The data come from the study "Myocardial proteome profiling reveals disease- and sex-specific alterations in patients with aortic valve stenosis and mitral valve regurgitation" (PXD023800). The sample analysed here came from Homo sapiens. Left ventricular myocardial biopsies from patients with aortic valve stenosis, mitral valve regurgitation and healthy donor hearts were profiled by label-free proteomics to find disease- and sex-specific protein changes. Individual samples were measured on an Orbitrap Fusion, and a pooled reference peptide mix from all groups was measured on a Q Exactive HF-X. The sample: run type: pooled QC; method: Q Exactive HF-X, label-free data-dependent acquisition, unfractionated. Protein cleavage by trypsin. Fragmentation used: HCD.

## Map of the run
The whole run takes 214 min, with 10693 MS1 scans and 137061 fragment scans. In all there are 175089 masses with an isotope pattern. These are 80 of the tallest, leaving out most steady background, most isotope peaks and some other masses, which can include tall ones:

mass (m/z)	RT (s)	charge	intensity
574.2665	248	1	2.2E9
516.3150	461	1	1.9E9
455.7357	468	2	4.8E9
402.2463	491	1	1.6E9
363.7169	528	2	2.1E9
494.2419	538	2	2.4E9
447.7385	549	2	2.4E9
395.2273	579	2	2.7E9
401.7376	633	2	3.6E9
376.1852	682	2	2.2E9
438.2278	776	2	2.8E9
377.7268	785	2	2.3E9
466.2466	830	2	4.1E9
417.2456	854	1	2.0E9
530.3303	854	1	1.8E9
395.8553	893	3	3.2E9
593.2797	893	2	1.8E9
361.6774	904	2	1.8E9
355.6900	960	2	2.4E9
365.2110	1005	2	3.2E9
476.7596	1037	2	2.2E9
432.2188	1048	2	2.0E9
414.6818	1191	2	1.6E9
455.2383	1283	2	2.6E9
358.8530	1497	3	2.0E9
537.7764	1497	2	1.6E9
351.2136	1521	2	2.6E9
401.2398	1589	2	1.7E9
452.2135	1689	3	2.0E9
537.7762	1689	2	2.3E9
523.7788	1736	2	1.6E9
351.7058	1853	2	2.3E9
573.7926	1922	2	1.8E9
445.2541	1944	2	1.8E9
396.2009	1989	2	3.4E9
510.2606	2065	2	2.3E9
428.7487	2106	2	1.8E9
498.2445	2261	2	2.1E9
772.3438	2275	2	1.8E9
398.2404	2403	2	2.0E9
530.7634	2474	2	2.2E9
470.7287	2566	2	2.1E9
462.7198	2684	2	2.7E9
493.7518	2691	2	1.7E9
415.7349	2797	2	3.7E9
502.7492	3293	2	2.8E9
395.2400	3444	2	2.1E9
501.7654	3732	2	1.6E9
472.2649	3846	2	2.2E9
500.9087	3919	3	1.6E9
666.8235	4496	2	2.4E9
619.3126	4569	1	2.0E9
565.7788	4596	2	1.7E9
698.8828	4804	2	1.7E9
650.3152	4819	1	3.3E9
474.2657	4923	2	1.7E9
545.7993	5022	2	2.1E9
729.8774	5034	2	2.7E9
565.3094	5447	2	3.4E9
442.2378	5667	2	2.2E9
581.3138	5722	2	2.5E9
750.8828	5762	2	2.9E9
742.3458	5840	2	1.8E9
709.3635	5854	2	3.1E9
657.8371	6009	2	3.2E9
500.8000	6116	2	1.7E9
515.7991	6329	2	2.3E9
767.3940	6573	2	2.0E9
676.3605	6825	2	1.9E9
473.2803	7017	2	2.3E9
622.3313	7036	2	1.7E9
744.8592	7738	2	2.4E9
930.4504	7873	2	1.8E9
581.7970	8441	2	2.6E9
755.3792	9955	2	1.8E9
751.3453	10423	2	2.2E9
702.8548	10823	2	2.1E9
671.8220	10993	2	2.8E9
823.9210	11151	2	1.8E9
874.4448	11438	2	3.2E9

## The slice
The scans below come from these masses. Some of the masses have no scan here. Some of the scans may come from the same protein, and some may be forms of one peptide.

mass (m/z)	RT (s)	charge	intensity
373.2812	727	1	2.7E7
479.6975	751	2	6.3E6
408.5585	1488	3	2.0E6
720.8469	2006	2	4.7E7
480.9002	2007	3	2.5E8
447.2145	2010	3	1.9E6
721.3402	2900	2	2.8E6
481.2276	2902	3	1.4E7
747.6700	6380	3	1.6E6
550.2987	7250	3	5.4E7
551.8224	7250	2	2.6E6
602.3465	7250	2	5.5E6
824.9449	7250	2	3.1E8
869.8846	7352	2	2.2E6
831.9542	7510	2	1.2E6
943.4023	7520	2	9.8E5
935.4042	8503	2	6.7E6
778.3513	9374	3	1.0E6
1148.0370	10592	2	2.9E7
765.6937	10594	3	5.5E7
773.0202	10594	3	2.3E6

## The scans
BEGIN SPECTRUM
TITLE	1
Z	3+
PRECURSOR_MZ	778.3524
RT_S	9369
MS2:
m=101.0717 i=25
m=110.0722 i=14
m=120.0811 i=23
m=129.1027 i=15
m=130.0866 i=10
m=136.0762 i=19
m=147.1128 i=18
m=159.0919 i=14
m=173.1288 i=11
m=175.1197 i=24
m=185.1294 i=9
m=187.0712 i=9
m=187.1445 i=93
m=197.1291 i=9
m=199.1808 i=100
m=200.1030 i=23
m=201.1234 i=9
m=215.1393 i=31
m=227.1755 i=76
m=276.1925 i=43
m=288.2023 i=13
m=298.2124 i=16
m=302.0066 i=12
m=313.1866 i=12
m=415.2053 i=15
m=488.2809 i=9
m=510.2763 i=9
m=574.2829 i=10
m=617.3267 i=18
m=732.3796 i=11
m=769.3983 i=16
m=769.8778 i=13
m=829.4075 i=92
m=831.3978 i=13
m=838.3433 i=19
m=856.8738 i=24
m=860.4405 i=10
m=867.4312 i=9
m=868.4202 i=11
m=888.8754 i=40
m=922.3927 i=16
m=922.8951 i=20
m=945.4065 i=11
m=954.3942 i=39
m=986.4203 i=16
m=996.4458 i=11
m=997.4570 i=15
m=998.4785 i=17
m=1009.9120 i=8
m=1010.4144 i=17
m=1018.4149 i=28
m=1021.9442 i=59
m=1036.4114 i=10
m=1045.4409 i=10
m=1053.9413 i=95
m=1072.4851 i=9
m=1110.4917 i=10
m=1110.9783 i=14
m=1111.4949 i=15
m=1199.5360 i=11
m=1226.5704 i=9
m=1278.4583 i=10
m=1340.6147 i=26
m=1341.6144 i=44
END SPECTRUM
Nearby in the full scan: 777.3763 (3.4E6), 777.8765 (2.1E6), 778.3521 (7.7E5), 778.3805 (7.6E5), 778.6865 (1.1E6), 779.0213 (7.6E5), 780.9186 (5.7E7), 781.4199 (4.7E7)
ID: ILAQMTGTEFM(+15.99)QDPDEEALR with a sodium ion in place of a proton (+21.982 Da); the site is not settled - 85%; else ILAQM(+15.99)TGTEFMQDPDEEALR, carrying a sodium ion in place of a proton (+21.982 Da) at an undetermined site - 5%
Source protein: LIM domain-binding protein 3 (LDB3, O75112)
Assignments for the first candidate: {"101.0717": "Q immonium", "120.0811": "F immonium", "175.1197": "y1", "185.1294": "int. LA", "199.1808": "a2", "200.1030": "int. AQ", "227.1755": "b2", "288.2023": "y2", "298.2124": "b3", "313.1866": "int. LAQ", "415.2053": "y7(2+)", "488.2809": "y4", "617.3267": "y5", "829.4075": "y7", "838.3433": "y14(2+)", "856.8738": "y15-CH4SO(2+)", "888.8754": "y15(2+)", "922.3927": "y16-CH4SO(2+)", "922.8951": "y16-CH4SO(2+)+i", "954.3942": "y16(2+)", "986.4203": "y17-CH4SO(2+)", "1009.9120": "y17-NH3(2+)", "1010.4144": "y17-NH3(2+)+i", "1018.4149": "y17(2+)", "1021.9442": "y18-CH4SO(2+)", "1045.4409": "y18-NH3(2+)", "1053.9413": "y18(2+)", "1072.4851": "y9", "1110.4917": "y19(2+)"}

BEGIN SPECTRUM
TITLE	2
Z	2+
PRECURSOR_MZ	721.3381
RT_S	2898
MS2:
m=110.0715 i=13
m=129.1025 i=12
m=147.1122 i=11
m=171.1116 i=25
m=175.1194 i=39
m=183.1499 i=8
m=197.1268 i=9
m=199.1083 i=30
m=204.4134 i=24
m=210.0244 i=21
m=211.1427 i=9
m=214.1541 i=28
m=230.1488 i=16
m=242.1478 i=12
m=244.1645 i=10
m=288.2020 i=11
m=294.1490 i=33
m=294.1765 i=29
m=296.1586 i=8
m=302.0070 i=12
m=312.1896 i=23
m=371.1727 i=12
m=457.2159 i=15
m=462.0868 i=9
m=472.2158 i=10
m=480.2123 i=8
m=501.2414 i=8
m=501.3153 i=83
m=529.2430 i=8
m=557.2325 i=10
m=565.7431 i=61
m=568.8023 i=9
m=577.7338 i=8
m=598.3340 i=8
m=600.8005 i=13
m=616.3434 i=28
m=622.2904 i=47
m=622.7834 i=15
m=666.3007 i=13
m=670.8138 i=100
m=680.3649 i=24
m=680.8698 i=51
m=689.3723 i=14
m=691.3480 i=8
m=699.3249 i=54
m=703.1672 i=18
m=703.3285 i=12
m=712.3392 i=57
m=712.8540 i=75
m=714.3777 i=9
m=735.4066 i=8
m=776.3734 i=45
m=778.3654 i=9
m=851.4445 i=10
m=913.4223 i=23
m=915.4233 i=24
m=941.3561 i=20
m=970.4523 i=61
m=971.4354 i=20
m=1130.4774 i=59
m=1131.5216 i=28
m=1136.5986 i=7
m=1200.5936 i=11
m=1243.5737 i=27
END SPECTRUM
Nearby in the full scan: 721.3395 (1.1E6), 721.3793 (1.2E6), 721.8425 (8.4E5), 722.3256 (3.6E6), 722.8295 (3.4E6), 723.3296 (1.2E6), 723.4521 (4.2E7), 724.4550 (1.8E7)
ID: TPLC(+57.02)GHC(+57.02)N(+0.98)NVIR - 99%
Source protein: LIM domain-binding protein 3 (LDB3, O75112)
Assignments: {"110.0715": "H immonium", "171.1116": "a2", "175.1194": "y1", "183.1499": "int. PL-CO", "199.1083": "b2", "211.1427": "int. PL", "288.2020": "y2", "294.1765": "b3-H2O", "312.1896": "b3", "371.1727": "int. PLC(+57.02)", "457.2159": "y7(2+)", "472.2158": "b4", "501.3153": "y4", "529.2430": "b5", "557.2325": "y9-NH3(2+)", "565.7431": "y9(2+)", "577.7338": "b10(2+)", "616.3434": "y5", "622.2904": "y10(2+)", "666.3007": "b6", "670.8138": "y11(2+)", "712.3392": "parent-H2O(2+)", "776.3734": "y6", "913.4223": "y7", "941.3561": "b8", "970.4523": "y8", "1130.4774": "y9", "1243.5737": "y10"}

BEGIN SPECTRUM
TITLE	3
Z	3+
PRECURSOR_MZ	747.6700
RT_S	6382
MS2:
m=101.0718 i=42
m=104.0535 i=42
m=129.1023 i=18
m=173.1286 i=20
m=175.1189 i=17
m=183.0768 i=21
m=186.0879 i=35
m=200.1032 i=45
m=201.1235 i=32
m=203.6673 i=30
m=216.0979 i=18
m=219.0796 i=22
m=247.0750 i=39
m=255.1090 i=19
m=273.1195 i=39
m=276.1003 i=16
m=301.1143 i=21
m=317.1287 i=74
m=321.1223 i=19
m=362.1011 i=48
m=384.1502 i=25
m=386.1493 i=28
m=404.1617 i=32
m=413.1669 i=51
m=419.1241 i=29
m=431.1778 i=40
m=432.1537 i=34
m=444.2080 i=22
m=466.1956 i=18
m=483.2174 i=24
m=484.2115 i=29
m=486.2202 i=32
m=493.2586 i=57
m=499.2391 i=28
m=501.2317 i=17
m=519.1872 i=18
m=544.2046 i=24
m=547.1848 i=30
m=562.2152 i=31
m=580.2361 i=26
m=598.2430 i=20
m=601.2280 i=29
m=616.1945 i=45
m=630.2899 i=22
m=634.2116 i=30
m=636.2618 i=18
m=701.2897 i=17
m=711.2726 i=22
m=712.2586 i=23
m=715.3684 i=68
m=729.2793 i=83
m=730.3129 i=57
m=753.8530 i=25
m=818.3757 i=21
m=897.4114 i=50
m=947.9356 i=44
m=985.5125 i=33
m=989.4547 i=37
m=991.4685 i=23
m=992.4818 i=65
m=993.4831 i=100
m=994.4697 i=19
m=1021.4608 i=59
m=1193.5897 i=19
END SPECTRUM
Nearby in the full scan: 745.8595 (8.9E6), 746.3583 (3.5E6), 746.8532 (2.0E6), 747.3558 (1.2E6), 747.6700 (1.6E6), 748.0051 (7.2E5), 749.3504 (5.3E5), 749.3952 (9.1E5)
ID: AQM(+15.99)TGTEFMQDPDEEALRR - 90%
Source protein: LIM domain-binding protein 3 (LDB3, O75112)
Assignments: {"101.0718": "Q immonium", "104.0535": "M immonium", "175.1189": "y1", "183.0768": "b2-NH3", "200.1032": "b2", "493.2586": "y8(2+)", "753.8530": "y12(2+)", "818.3757": "y13(2+)", "897.4114": "y15(2+)", "947.9356": "y16(2+)", "985.5125": "y8", "989.4547": "y17-CH4SO(2+)", "1021.4608": "y17(2+)"}

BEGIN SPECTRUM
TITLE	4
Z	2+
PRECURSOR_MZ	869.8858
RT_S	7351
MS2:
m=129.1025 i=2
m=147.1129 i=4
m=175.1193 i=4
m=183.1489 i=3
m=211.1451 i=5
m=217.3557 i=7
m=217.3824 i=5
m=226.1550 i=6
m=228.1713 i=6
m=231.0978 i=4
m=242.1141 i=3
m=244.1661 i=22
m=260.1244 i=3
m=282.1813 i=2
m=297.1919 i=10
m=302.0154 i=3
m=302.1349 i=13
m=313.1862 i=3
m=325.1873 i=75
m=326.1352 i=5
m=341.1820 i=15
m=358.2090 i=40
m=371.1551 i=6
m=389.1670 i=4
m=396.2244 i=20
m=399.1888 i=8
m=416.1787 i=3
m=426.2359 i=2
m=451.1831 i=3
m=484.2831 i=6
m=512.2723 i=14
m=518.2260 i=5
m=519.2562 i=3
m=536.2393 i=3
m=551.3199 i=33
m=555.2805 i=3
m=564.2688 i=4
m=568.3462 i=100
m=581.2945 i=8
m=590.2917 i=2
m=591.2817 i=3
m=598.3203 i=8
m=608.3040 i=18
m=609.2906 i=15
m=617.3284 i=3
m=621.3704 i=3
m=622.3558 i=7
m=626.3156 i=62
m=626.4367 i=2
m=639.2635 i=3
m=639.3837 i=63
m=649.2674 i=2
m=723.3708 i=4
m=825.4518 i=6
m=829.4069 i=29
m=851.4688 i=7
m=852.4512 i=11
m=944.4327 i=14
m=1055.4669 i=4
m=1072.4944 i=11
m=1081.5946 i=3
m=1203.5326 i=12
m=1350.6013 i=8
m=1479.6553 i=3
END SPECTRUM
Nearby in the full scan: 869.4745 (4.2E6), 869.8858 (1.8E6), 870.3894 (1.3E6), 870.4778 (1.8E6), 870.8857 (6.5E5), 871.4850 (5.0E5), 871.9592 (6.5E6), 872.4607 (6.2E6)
Compared with scan 1, this peptide measures about 594.28 Da lighter. The peaks in common include that scan's y1, y5, y7 and y9.
ID: TGTEFMQDPDEEALR - 90%
Source protein: LIM domain-binding protein 3 (LDB3, O75112)
Assignments: {"175.1193": "y1", "242.1141": "b3-H2O", "260.1244": "b3", "371.1551": "b4-H2O", "389.1670": "b4", "518.2260": "b5-H2O", "536.2393": "b5", "617.3284": "y5", "649.2674": "b6-H2O", "829.4069": "y7", "944.4327": "y8", "1055.4669": "y9-NH3", "1072.4944": "y9", "1203.5326": "y10", "1350.6013": "y11", "1479.6553": "y12"}

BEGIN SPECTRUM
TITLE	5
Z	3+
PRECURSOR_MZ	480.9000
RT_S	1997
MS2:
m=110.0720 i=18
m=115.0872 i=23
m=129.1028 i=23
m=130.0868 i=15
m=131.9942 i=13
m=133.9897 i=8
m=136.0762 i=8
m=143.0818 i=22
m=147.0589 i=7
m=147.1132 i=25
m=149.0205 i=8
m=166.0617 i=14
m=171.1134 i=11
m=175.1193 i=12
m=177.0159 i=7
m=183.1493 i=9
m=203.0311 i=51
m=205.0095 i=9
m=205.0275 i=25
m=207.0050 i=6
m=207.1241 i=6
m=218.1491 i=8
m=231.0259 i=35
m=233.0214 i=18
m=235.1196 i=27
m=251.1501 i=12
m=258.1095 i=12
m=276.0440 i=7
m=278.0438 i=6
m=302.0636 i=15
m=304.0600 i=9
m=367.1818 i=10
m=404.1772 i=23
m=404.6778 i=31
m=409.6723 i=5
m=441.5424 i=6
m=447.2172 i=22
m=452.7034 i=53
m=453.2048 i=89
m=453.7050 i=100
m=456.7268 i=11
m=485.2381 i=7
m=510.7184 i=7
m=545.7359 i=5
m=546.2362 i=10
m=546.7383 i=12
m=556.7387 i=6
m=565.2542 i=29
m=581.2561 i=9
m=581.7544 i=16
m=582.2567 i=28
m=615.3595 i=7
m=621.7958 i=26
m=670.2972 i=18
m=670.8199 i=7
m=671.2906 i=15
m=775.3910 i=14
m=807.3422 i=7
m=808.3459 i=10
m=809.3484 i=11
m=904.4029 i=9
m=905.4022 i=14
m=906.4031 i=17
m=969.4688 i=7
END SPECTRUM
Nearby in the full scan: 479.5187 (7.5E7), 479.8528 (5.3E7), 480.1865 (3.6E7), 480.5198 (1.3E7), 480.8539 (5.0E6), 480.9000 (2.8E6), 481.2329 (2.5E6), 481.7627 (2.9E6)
Compared with scan 2, the neutral mass is about 0.98 Da lighter. The peaks in common include scan 2's y1. Moved by the same mass, divided by the ion's charge: that scan's y5 to 615.3595, y6 to 775.3910, y7(2+) to 456.7268, y8 to 969.4688, y9(2+) to 565.2542.
ID: TPLC(+57.02)GHC(+57.02)NNVIR - 90%
Source protein: LIM domain-binding protein 3 (LDB3, O75112)
Assignments: {"110.0720": "H immonium", "171.1134": "a2", "175.1193": "y1", "447.2172": "y11(3+)", "456.7268": "y7(2+)", "485.2381": "y8(2+)", "556.7387": "y9-NH3(2+)", "565.2542": "y9(2+)", "615.3595": "y5", "621.7958": "y10(2+)", "775.3910": "y6", "969.4688": "y8"}

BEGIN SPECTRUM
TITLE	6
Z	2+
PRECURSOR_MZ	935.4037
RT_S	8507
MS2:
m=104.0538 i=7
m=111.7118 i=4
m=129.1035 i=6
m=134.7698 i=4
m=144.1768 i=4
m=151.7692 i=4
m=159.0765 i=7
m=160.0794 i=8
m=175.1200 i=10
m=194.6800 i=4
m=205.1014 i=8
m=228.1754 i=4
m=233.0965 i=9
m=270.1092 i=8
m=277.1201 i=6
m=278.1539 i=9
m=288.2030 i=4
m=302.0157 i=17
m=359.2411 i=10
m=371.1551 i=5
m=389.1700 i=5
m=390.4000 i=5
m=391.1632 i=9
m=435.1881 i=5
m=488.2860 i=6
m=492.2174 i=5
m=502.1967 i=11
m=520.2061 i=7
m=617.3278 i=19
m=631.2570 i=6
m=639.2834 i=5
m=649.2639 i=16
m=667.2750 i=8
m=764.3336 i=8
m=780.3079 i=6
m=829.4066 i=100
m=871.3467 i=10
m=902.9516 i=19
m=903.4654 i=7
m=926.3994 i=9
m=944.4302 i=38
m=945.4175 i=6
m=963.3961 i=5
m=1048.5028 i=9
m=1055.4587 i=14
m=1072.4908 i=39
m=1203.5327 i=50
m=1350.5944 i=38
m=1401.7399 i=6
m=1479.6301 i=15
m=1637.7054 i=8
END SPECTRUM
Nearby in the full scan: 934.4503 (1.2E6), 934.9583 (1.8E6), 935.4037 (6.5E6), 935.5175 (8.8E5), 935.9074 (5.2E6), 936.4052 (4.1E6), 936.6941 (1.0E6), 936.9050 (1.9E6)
Against scan 4, this peptide measures about 131.04 Da heavier. The peaks in common include scan 4's y1, y5, y7, y8, y9, y10, y11 and y12. Shifted by that mass: that scan's b3 to 391.1632 (b4 here), b4 to 520.2061 (b5 here), b5 to 667.2750 (b6 here).
ID: MTGTEFMQDPDEEALR - 99%
Source protein: LIM domain-binding protein 3 (LDB3, O75112)
Assignments: {"104.0538": "M immonium", "159.0765": "int. TG", "175.1200": "y1", "205.1014": "a2", "233.0965": "b2", "277.1201": "int. EF", "288.2030": "y2", "359.2411": "y3", "389.1700": "int. TGTE", "391.1632": "b4", "435.1881": "int. GTEF", "488.2860": "y4", "502.1967": "b5-H2O", "520.2061": "b5", "617.3278": "y5", "639.2834": "a6", "649.2639": "b6-H2O", "667.2750": "b6", "780.3079": "b7-H2O", "829.4066": "y7", "926.3994": "parent-H2O(2+)", "944.4302": "y8", "1055.4587": "y9-NH3", "1072.4908": "y9", "1203.5327": "y10", "1350.5944": "y11", "1479.6301": "y12", "1637.7054": "y14"}

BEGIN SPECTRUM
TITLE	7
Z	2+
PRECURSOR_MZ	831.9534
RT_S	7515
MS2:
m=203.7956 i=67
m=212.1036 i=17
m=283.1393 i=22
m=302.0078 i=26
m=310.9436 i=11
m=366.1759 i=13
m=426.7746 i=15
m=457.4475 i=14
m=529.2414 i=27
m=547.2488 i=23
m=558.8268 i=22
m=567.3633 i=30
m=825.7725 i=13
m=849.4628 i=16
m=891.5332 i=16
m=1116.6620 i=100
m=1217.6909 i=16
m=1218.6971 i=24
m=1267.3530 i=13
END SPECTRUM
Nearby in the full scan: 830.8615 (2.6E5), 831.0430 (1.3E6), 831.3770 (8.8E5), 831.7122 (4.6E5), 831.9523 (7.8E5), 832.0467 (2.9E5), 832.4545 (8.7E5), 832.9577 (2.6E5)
ID: GGPAYTPAGPQVPPLAR(+14.02) - 35%; else anything else - 65%
Source protein: LIM domain-binding protein 3 (LDB3, O75112), if the peptide is right
Assignments: {"212.1036": "b3", "283.1393": "b4", "529.2414": "b6-H2O", "547.2488": "b6", "558.8268": "y11(2+)", "567.3633": "y5", "891.5332": "y8", "1116.6620": "y11", "1217.6909": "y12", "1218.6971": "y12+i"}

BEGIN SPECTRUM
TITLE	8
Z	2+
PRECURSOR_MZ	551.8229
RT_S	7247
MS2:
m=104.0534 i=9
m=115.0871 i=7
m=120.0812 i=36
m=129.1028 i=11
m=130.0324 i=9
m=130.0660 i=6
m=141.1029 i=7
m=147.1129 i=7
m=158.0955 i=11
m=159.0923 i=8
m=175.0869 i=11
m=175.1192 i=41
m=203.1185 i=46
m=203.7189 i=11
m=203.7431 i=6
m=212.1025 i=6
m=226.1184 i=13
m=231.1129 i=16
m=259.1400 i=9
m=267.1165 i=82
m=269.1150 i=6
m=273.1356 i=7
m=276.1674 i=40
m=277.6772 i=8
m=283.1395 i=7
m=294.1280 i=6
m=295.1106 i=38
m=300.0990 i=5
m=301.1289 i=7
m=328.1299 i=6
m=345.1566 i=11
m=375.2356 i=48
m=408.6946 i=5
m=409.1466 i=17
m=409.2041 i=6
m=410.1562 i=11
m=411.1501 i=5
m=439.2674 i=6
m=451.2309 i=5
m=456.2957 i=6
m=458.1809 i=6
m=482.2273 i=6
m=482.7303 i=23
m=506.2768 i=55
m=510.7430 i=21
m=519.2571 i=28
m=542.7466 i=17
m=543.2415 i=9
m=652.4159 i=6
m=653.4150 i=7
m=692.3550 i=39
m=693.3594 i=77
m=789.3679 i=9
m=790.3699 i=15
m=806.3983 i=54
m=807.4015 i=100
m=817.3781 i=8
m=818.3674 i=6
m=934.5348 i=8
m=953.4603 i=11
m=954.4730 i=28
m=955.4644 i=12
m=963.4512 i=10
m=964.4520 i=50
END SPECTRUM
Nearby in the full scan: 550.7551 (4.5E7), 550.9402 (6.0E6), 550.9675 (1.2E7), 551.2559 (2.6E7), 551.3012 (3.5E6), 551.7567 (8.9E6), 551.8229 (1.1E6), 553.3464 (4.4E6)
ID: PAGPQVPPLAR - 65%; else anything else - 35%
Source protein: LIM domain-binding protein 3 (LDB3, O75112), if the peptide is right
Assignments: {"141.1029": "a2", "158.0955": "y1-NH3", "175.1192": "y1", "226.1184": "b3", "439.2674": "y8(2+)", "451.2309": "b5", "456.2957": "y4", "652.4159": "y6"}

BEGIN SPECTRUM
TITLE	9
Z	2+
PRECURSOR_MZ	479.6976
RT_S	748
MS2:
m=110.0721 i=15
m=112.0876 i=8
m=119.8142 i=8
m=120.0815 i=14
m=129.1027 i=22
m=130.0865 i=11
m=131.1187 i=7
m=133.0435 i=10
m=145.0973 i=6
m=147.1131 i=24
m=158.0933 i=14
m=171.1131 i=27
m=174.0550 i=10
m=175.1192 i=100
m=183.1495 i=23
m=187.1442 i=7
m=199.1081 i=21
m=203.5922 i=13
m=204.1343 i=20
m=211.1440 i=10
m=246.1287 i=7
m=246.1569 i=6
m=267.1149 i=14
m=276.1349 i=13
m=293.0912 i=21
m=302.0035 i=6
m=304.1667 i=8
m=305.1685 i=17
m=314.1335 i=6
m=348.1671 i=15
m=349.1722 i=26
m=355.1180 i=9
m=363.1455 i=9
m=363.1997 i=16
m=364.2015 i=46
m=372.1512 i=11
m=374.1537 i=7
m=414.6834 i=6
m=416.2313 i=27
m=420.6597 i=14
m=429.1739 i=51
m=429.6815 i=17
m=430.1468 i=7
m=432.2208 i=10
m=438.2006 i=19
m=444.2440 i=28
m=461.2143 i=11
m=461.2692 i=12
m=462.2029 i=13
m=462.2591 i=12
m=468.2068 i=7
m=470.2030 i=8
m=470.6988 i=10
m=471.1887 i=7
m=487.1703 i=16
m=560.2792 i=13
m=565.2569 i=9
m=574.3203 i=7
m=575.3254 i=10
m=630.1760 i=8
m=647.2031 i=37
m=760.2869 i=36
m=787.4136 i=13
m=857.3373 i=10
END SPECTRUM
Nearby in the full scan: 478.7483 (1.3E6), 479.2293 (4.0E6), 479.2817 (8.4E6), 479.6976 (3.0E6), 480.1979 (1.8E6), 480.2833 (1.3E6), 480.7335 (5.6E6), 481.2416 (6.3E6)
Against scan 2, the neutral mass is about 483.28 Da lighter. The peaks in common include that scan's b2. Moved by the same mass: that scan's y6 to 293.0912 (y2 here), y7 to 430.1468 (y3 here), y8 to 487.1703 (y4 here), y9 to 647.2031 (y5 here), y10 to 760.2869 (y6 here).
ID: TPLC(+57.02)GHC(+57.02)N - 99%
Source protein: LIM domain-binding protein 3 (LDB3, O75112)
Assignments: {"110.0721": "H immonium", "133.0435": "C(cam) immonium", "171.1131": "a2", "199.1081": "b2", "293.0912": "y2", "355.1180": "int. C(+57.02)GH", "420.6597": "y7-NH3(2+)", "429.1739": "y7(2+)", "430.1468": "y3", "471.1887": "parent-NH3(2+)", "487.1703": "y4", "565.2569": "int. PLC(+57.02)GH", "630.1760": "y5-NH3", "647.2031": "y5", "760.2869": "y6", "857.3373": "y7"}

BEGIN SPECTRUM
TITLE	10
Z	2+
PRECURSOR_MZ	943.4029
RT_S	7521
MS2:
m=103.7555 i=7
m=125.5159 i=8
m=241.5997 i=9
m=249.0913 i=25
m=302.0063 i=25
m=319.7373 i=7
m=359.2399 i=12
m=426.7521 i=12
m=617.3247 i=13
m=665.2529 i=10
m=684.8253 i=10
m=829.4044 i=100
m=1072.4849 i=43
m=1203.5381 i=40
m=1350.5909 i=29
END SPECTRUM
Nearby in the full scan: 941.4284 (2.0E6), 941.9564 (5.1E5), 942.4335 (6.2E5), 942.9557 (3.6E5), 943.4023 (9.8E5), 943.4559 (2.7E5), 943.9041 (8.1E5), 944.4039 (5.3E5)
Against scan 6, the neutral mass is about 16.00 Da heavier. Shared peaks include that scan's y3, y5, y7, y9, y10 and y11. Moved by the same mass: that scan's b2 to 249.0913.
ID: M(+15.99)TGTEFMQDPDEEALR - 90%
Source protein: LIM domain-binding protein 3 (LDB3, O75112)
Assignments: {"249.0913": "b2", "359.2399": "y3", "617.3247": "y5", "665.2529": "b6-H2O", "829.4044": "y7", "1072.4849": "y9", "1203.5381": "y10", "1350.5909": "y11"}

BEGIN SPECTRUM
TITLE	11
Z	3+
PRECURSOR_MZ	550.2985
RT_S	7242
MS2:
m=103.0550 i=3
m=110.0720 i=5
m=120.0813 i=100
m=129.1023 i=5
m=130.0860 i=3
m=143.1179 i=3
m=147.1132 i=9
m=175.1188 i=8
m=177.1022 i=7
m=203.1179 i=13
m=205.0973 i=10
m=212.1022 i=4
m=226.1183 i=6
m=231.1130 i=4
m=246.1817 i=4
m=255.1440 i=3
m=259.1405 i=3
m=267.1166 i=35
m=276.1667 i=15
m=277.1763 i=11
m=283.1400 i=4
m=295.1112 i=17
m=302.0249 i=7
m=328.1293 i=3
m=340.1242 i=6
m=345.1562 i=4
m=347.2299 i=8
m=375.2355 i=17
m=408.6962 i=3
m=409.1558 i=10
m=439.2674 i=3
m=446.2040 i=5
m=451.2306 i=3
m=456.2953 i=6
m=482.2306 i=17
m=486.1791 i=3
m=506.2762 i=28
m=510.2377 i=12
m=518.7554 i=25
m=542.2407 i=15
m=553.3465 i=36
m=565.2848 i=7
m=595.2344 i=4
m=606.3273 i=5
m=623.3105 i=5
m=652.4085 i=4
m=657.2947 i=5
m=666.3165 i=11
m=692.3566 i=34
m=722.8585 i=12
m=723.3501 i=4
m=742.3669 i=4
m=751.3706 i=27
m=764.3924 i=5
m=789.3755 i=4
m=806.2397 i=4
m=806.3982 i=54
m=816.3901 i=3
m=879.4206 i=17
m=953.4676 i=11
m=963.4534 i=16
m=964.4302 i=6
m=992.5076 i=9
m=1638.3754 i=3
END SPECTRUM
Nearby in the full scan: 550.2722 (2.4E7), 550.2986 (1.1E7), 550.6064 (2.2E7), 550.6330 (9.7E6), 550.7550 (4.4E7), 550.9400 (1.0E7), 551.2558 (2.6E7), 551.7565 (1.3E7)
ID: GGPAYTPAGPQVPPLAR - 90%
Source protein: LIM domain-binding protein 3 (LDB3, O75112)
Assignments: {"175.1188": "y1", "212.1022": "b3", "255.1440": "a4", "277.1763": "y5(2+)", "283.1400": "b4", "439.2674": "y8(2+)", "446.2040": "b5", "456.2953": "y4", "553.3465": "y5", "652.4085": "y6"}
Probably co-isolated: FGISDHIDSAC(+57.02)VTVK, 3+, precursor 550.27. Ions: y1 147.1132, b2 205.0973, y2 246.1817, y3 347.2299, y5 606.3273, b6 657.2947, y7 764.3924, y8 879.4206, y9 992.5076

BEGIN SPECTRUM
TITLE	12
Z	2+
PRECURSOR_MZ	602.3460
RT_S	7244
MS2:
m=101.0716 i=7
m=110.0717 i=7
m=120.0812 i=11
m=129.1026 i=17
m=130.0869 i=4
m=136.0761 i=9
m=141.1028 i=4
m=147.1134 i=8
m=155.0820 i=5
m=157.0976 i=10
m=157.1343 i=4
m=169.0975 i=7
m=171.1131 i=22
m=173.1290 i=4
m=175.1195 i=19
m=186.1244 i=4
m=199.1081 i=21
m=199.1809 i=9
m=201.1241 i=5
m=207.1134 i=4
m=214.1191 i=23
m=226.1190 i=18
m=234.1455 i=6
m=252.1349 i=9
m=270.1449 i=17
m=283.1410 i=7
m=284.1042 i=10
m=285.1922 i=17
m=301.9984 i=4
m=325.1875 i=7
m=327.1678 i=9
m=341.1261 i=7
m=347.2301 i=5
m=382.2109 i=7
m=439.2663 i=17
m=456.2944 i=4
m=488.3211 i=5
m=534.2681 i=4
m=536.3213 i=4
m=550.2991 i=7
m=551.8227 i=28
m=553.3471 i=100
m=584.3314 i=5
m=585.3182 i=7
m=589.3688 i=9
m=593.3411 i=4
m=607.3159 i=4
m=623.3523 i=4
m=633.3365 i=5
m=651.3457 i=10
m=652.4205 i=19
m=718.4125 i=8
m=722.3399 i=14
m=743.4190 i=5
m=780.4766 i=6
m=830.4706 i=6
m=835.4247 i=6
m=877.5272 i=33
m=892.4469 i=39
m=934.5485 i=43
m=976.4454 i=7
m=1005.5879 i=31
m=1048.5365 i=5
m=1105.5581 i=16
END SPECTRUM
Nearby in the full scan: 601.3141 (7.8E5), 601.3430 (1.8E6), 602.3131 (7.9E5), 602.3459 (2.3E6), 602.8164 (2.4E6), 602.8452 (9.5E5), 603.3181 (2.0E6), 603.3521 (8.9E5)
Compared with scan 11, this peptide measures about 445.20 Da lighter. The two peak together, so the shorter may have broken off the longer in the ion source. The peaks in common include scan 11's y1, y4, y5, y6 and y8(2+).
ID: TPAGPQVPPLAR - 99%
Source protein: LIM domain-binding protein 3 (LDB3, O75112)
Assignments: {"101.0716": "Q immonium", "141.1028": "int. PA-CO", "155.0820": "int. GP", "169.0975": "int. PA", "171.1131": "a2", "175.1195": "y1", "199.1081": "b2", "226.1190": "int. PQ", "252.1349": "b3-H2O", "270.1449": "b3", "283.1410": "int. GPQ", "325.1875": "int. PQV", "327.1678": "b4", "382.2109": "int. GPQV", "439.2663": "y8(2+)", "456.2944": "y4", "534.2681": "b6-H2O", "536.3213": "y5-NH3", "550.2991": "int. PAGPQV", "551.8227": "y11(2+)", "553.3471": "y5", "593.3411": "parent-H2O(2+)", "623.3523": "a7", "633.3365": "b7-H2O", "651.3457": "b7", "652.4205": "y6", "780.4766": "y7", "877.5272": "y8", "934.5485": "y9", "1005.5879": "y10"}

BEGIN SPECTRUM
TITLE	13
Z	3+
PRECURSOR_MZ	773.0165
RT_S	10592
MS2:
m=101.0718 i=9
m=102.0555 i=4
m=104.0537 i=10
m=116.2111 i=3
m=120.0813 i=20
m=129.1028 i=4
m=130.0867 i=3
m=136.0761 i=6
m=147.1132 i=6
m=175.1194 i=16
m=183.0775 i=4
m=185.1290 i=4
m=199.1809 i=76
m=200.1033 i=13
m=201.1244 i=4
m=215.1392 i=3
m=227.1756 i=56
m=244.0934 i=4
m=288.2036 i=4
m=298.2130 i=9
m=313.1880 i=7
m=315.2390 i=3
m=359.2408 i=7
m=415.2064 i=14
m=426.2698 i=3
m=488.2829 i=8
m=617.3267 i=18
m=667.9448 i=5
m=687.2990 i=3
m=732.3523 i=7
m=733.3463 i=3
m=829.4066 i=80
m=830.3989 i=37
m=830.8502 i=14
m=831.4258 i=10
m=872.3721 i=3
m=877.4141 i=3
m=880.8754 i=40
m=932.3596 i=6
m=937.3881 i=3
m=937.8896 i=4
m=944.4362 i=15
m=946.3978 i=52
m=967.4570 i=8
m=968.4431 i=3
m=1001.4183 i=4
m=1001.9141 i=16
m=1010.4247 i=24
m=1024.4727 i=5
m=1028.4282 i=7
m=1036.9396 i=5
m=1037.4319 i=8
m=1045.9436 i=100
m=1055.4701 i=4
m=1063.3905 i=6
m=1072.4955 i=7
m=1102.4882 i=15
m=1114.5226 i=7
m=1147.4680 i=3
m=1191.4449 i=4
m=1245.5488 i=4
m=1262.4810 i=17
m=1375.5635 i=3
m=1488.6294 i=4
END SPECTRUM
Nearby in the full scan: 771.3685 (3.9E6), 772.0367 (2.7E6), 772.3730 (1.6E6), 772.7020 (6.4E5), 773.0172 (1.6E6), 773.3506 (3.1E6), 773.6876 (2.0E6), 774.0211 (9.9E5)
Compared with scan 1, this peptide measures about 16.01 Da lighter. Shared peaks include scan 1's b3, y1, y2, y4, y5, y7, y7(2+) and y9. Moved by the same mass, divided by the ion's charge: that scan's y15(2+) to 880.8754, y16(2+) to 946.3978, y17(2+) to 1010.4247, y18(2+) to 1045.9436, y19(2+) to 1102.4882.
ID: ILAQMTGTEFMQDPDEEALR with a sodium ion in place of a proton (+21.982 Da); the site is not settled - 90%
Source protein: LIM domain-binding protein 3 (LDB3, O75112)
Assignments: {"101.0718": "Q immonium", "102.0555": "E immonium", "104.0537": "M immonium", "120.0813": "F immonium", "175.1194": "y1", "185.1290": "int. LA", "199.1809": "a2", "200.1033": "int. AQ", "227.1756": "b2", "244.0934": "int. QD", "288.2036": "y2", "298.2130": "b3", "313.1880": "int. LAQ", "359.2408": "y3", "415.2064": "y7(2+)", "426.2698": "b4", "488.2829": "y4", "617.3267": "y5", "732.3523": "y6", "829.4066": "y7", "880.8754": "y15(2+)", "937.3881": "y16-H2O(2+)", "937.8896": "y16-NH3(2+)", "944.4362": "y8", "946.3978": "y16(2+)", "967.4570": "b9", "1001.4183": "y17-H2O(2+)", "1001.9141": "y17-NH3(2+)", "1010.4247": "y17(2+)", "1036.9396": "y18-H2O(2+)", "1037.4319": "y18-NH3(2+)", "1045.9436": "y18(2+)", "1055.4701": "y9-NH3", "1072.4955": "y9", "1102.4882": "y19(2+)", "1114.5226": "b10"}

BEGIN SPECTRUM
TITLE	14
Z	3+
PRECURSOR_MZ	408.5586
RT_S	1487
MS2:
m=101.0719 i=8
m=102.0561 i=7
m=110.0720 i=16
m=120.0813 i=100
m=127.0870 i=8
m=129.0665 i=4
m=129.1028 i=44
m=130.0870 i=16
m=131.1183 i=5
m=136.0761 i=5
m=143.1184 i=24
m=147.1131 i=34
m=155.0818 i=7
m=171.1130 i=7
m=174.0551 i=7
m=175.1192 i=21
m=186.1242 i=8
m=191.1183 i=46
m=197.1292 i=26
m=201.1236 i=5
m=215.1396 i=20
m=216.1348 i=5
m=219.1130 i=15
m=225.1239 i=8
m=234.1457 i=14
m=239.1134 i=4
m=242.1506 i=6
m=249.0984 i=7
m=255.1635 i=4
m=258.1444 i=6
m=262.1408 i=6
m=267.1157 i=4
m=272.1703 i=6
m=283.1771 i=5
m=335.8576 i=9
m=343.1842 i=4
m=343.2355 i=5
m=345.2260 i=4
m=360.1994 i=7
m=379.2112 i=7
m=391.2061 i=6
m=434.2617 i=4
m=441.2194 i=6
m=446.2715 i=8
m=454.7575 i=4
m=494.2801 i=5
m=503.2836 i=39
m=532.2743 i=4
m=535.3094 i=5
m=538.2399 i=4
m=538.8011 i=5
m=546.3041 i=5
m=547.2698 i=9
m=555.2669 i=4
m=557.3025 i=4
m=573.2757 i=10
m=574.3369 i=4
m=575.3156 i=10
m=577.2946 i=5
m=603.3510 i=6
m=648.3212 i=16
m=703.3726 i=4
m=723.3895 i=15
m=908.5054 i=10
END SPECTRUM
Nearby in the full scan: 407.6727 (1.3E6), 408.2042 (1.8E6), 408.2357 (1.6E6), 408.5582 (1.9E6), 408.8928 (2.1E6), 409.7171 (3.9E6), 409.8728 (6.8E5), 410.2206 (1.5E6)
ID: FAPGKSTTSISK - 99%
Source protein: LIM domain-binding protein 3 (LDB3, O75112)
Assignments: {"120.0813": "F immonium", "127.0870": "int. PG-CO", "129.1028": "y1-H2O", "130.0870": "y1-NH3", "147.1131": "y1", "155.0818": "int. PG", "186.1242": "int. GK", "191.1183": "a2", "201.1236": "int. SI", "216.1348": "y2-H2O", "219.1130": "b2", "234.1457": "y2", "283.1771": "int. PGK", "335.8576": "y10(3+)", "434.2617": "y4", "454.7575": "y9(2+)", "494.2801": "y10-H2O(2+)", "503.2836": "y10(2+)", "535.3094": "y5", "538.8011": "y11(2+)", "723.3895": "y7", "908.5054": "y9"}

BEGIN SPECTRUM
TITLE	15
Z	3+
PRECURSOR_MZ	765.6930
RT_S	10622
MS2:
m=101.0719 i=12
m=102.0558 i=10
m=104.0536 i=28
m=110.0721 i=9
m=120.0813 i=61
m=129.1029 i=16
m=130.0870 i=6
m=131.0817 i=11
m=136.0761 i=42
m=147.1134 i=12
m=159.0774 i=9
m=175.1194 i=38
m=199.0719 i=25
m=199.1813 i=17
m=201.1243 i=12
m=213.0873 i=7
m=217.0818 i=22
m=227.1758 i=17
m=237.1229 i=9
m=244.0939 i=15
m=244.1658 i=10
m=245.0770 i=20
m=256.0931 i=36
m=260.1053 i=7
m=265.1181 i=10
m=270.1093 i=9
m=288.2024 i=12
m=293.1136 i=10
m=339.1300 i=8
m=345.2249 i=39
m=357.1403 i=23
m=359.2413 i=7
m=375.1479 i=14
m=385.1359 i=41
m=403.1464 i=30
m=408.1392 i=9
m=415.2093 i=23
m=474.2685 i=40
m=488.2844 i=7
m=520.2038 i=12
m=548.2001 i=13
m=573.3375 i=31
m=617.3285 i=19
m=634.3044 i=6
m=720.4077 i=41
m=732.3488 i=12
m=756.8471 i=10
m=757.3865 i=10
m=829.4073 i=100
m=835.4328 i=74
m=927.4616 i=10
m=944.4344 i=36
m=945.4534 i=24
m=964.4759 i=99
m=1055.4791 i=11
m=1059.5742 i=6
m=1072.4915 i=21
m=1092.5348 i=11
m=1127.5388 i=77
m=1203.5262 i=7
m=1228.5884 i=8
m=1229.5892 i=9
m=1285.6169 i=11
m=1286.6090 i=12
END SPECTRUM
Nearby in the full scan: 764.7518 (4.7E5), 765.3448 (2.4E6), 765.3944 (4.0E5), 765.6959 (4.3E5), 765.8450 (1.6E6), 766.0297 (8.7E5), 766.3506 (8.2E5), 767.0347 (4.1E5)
Relative to scan 13, the neutral mass is about 21.97 Da lighter. The peaks in common include that scan's y3, y4, y5, y6, y7, y7(2+), y8 and y9. Shifted by that mass: scan 13's b10 to 1092.5348.
ID: ILAQMTGTEFMQDPDEEALR - 99%
Source protein: LIM domain-binding protein 3 (LDB3, O75112)
Assignments: {"101.0719": "Q immonium", "102.0558": "E immonium", "104.0536": "M immonium", "120.0813": "F immonium", "175.1194": "y1", "199.1813": "a2", "227.1758": "b2", "288.2024": "y2", "359.2413": "y3", "415.2093": "y7(2+)", "488.2844": "y4", "617.3285": "y5", "732.3488": "y6", "829.4073": "y7", "927.4616": "b9-H2O", "944.4344": "y8", "1055.4791": "y9-NH3", "1072.4915": "y9", "1092.5348": "b10", "1203.5262": "y10"}

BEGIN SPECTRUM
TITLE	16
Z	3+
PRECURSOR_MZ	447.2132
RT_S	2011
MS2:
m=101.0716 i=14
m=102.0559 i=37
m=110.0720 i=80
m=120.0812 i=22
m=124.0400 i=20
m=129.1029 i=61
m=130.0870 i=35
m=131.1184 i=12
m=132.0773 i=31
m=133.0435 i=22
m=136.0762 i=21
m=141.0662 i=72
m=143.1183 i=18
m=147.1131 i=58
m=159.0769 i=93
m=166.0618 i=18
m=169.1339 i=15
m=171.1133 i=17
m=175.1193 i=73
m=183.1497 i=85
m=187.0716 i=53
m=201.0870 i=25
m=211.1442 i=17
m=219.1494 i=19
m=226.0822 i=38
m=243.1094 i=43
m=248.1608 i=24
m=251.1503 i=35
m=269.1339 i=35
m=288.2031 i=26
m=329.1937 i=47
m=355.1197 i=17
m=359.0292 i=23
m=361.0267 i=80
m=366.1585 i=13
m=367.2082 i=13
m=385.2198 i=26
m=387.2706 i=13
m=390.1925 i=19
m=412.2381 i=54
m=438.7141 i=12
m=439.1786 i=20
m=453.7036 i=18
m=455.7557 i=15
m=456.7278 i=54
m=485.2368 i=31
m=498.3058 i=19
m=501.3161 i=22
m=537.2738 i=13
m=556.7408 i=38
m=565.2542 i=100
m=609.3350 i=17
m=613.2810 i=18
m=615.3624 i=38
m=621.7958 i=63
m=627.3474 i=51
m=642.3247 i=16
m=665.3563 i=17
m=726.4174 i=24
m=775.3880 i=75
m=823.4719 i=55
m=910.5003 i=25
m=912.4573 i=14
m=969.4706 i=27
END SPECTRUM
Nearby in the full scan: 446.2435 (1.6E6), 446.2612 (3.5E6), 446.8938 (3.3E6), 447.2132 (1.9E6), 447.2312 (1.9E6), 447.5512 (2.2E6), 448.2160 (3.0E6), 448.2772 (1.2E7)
Against scan 5, this peptide measures about 101.06 Da lighter. Recurring here: that scan's y1, y5, y6, y7(2+), y8, y8(2+) and y10(2+).
ID: PLC(+57.02)GHC(+57.02)NNVIR - 90%
Source protein: LIM domain-binding protein 3 (LDB3, O75112)
Assignments: {"110.0720": "H immonium", "133.0435": "C(cam) immonium", "175.1193": "y1", "183.1497": "a2", "211.1442": "b2", "288.2031": "y2", "355.1197": "int. C(+57.02)GH", "387.2706": "y3", "456.7278": "y7(2+)", "485.2368": "y8(2+)", "501.3161": "y4", "556.7408": "y9-NH3(2+)", "565.2542": "b5", "613.2810": "y10-NH3(2+)", "615.3624": "y5", "621.7958": "y10(2+)", "775.3880": "y6", "969.4706": "y8"}

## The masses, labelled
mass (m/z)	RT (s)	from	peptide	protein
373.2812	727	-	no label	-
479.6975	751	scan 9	TPLC(+57.02)GHC(+57.02)N	LDB3
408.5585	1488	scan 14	FAPGKSTTSISK	LDB3
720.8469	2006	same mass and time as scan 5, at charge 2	TPLC(+57.02)GHC(+57.02)NNVIR	LDB3
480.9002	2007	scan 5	TPLC(+57.02)GHC(+57.02)NNVIR	LDB3
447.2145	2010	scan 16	PLC(+57.02)GHC(+57.02)NNVIR	LDB3
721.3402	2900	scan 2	TPLC(+57.02)GHC(+57.02)N(+0.98)NVIR	LDB3
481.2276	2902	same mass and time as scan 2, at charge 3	TPLC(+57.02)GHC(+57.02)N(+0.98)NVIR	LDB3
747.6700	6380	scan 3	AQM(+15.99)TGTEFMQDPDEEALRR	LDB3
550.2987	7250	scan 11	GGPAYTPAGPQVPPLAR	LDB3
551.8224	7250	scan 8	PAGPQVPPLAR (uncertain)	LDB3, if the peptide is right
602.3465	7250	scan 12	TPAGPQVPPLAR	LDB3
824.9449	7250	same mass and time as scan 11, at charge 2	GGPAYTPAGPQVPPLAR	LDB3
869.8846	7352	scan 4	TGTEFMQDPDEEALR	LDB3
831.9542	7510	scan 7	GGPAYTPAGPQVPPLAR(+14.02) (only a guess)	LDB3, if the peptide is right
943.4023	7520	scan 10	M(+15.99)TGTEFMQDPDEEALR	LDB3
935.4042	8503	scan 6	MTGTEFMQDPDEEALR	LDB3
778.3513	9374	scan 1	ILAQMTGTEFM(+15.99)QDPDEEALR with a sodium ion in place of a proton (+21.982 Da); the site is not settled (site uncertain)	LDB3
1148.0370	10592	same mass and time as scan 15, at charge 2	ILAQMTGTEFMQDPDEEALR	LDB3
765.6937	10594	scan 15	ILAQMTGTEFMQDPDEEALR	LDB3
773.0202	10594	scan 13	ILAQMTGTEFMQDPDEEALR and a sodium ion in place of a proton (+21.982 Da), position not fixed by the fragments	LDB3

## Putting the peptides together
- Scans 1, 2, 3, 4, 5, 6, 9, 10, 11, 12, 13, 14, 15 and 16: 10 peptides of LIM domain-binding protein 3 (LDB3, O75112). These scans cover residues 277-297, 500-511, 517-533 and 548-559 of its 727 residues. Scans 7 and 8 may belong here too.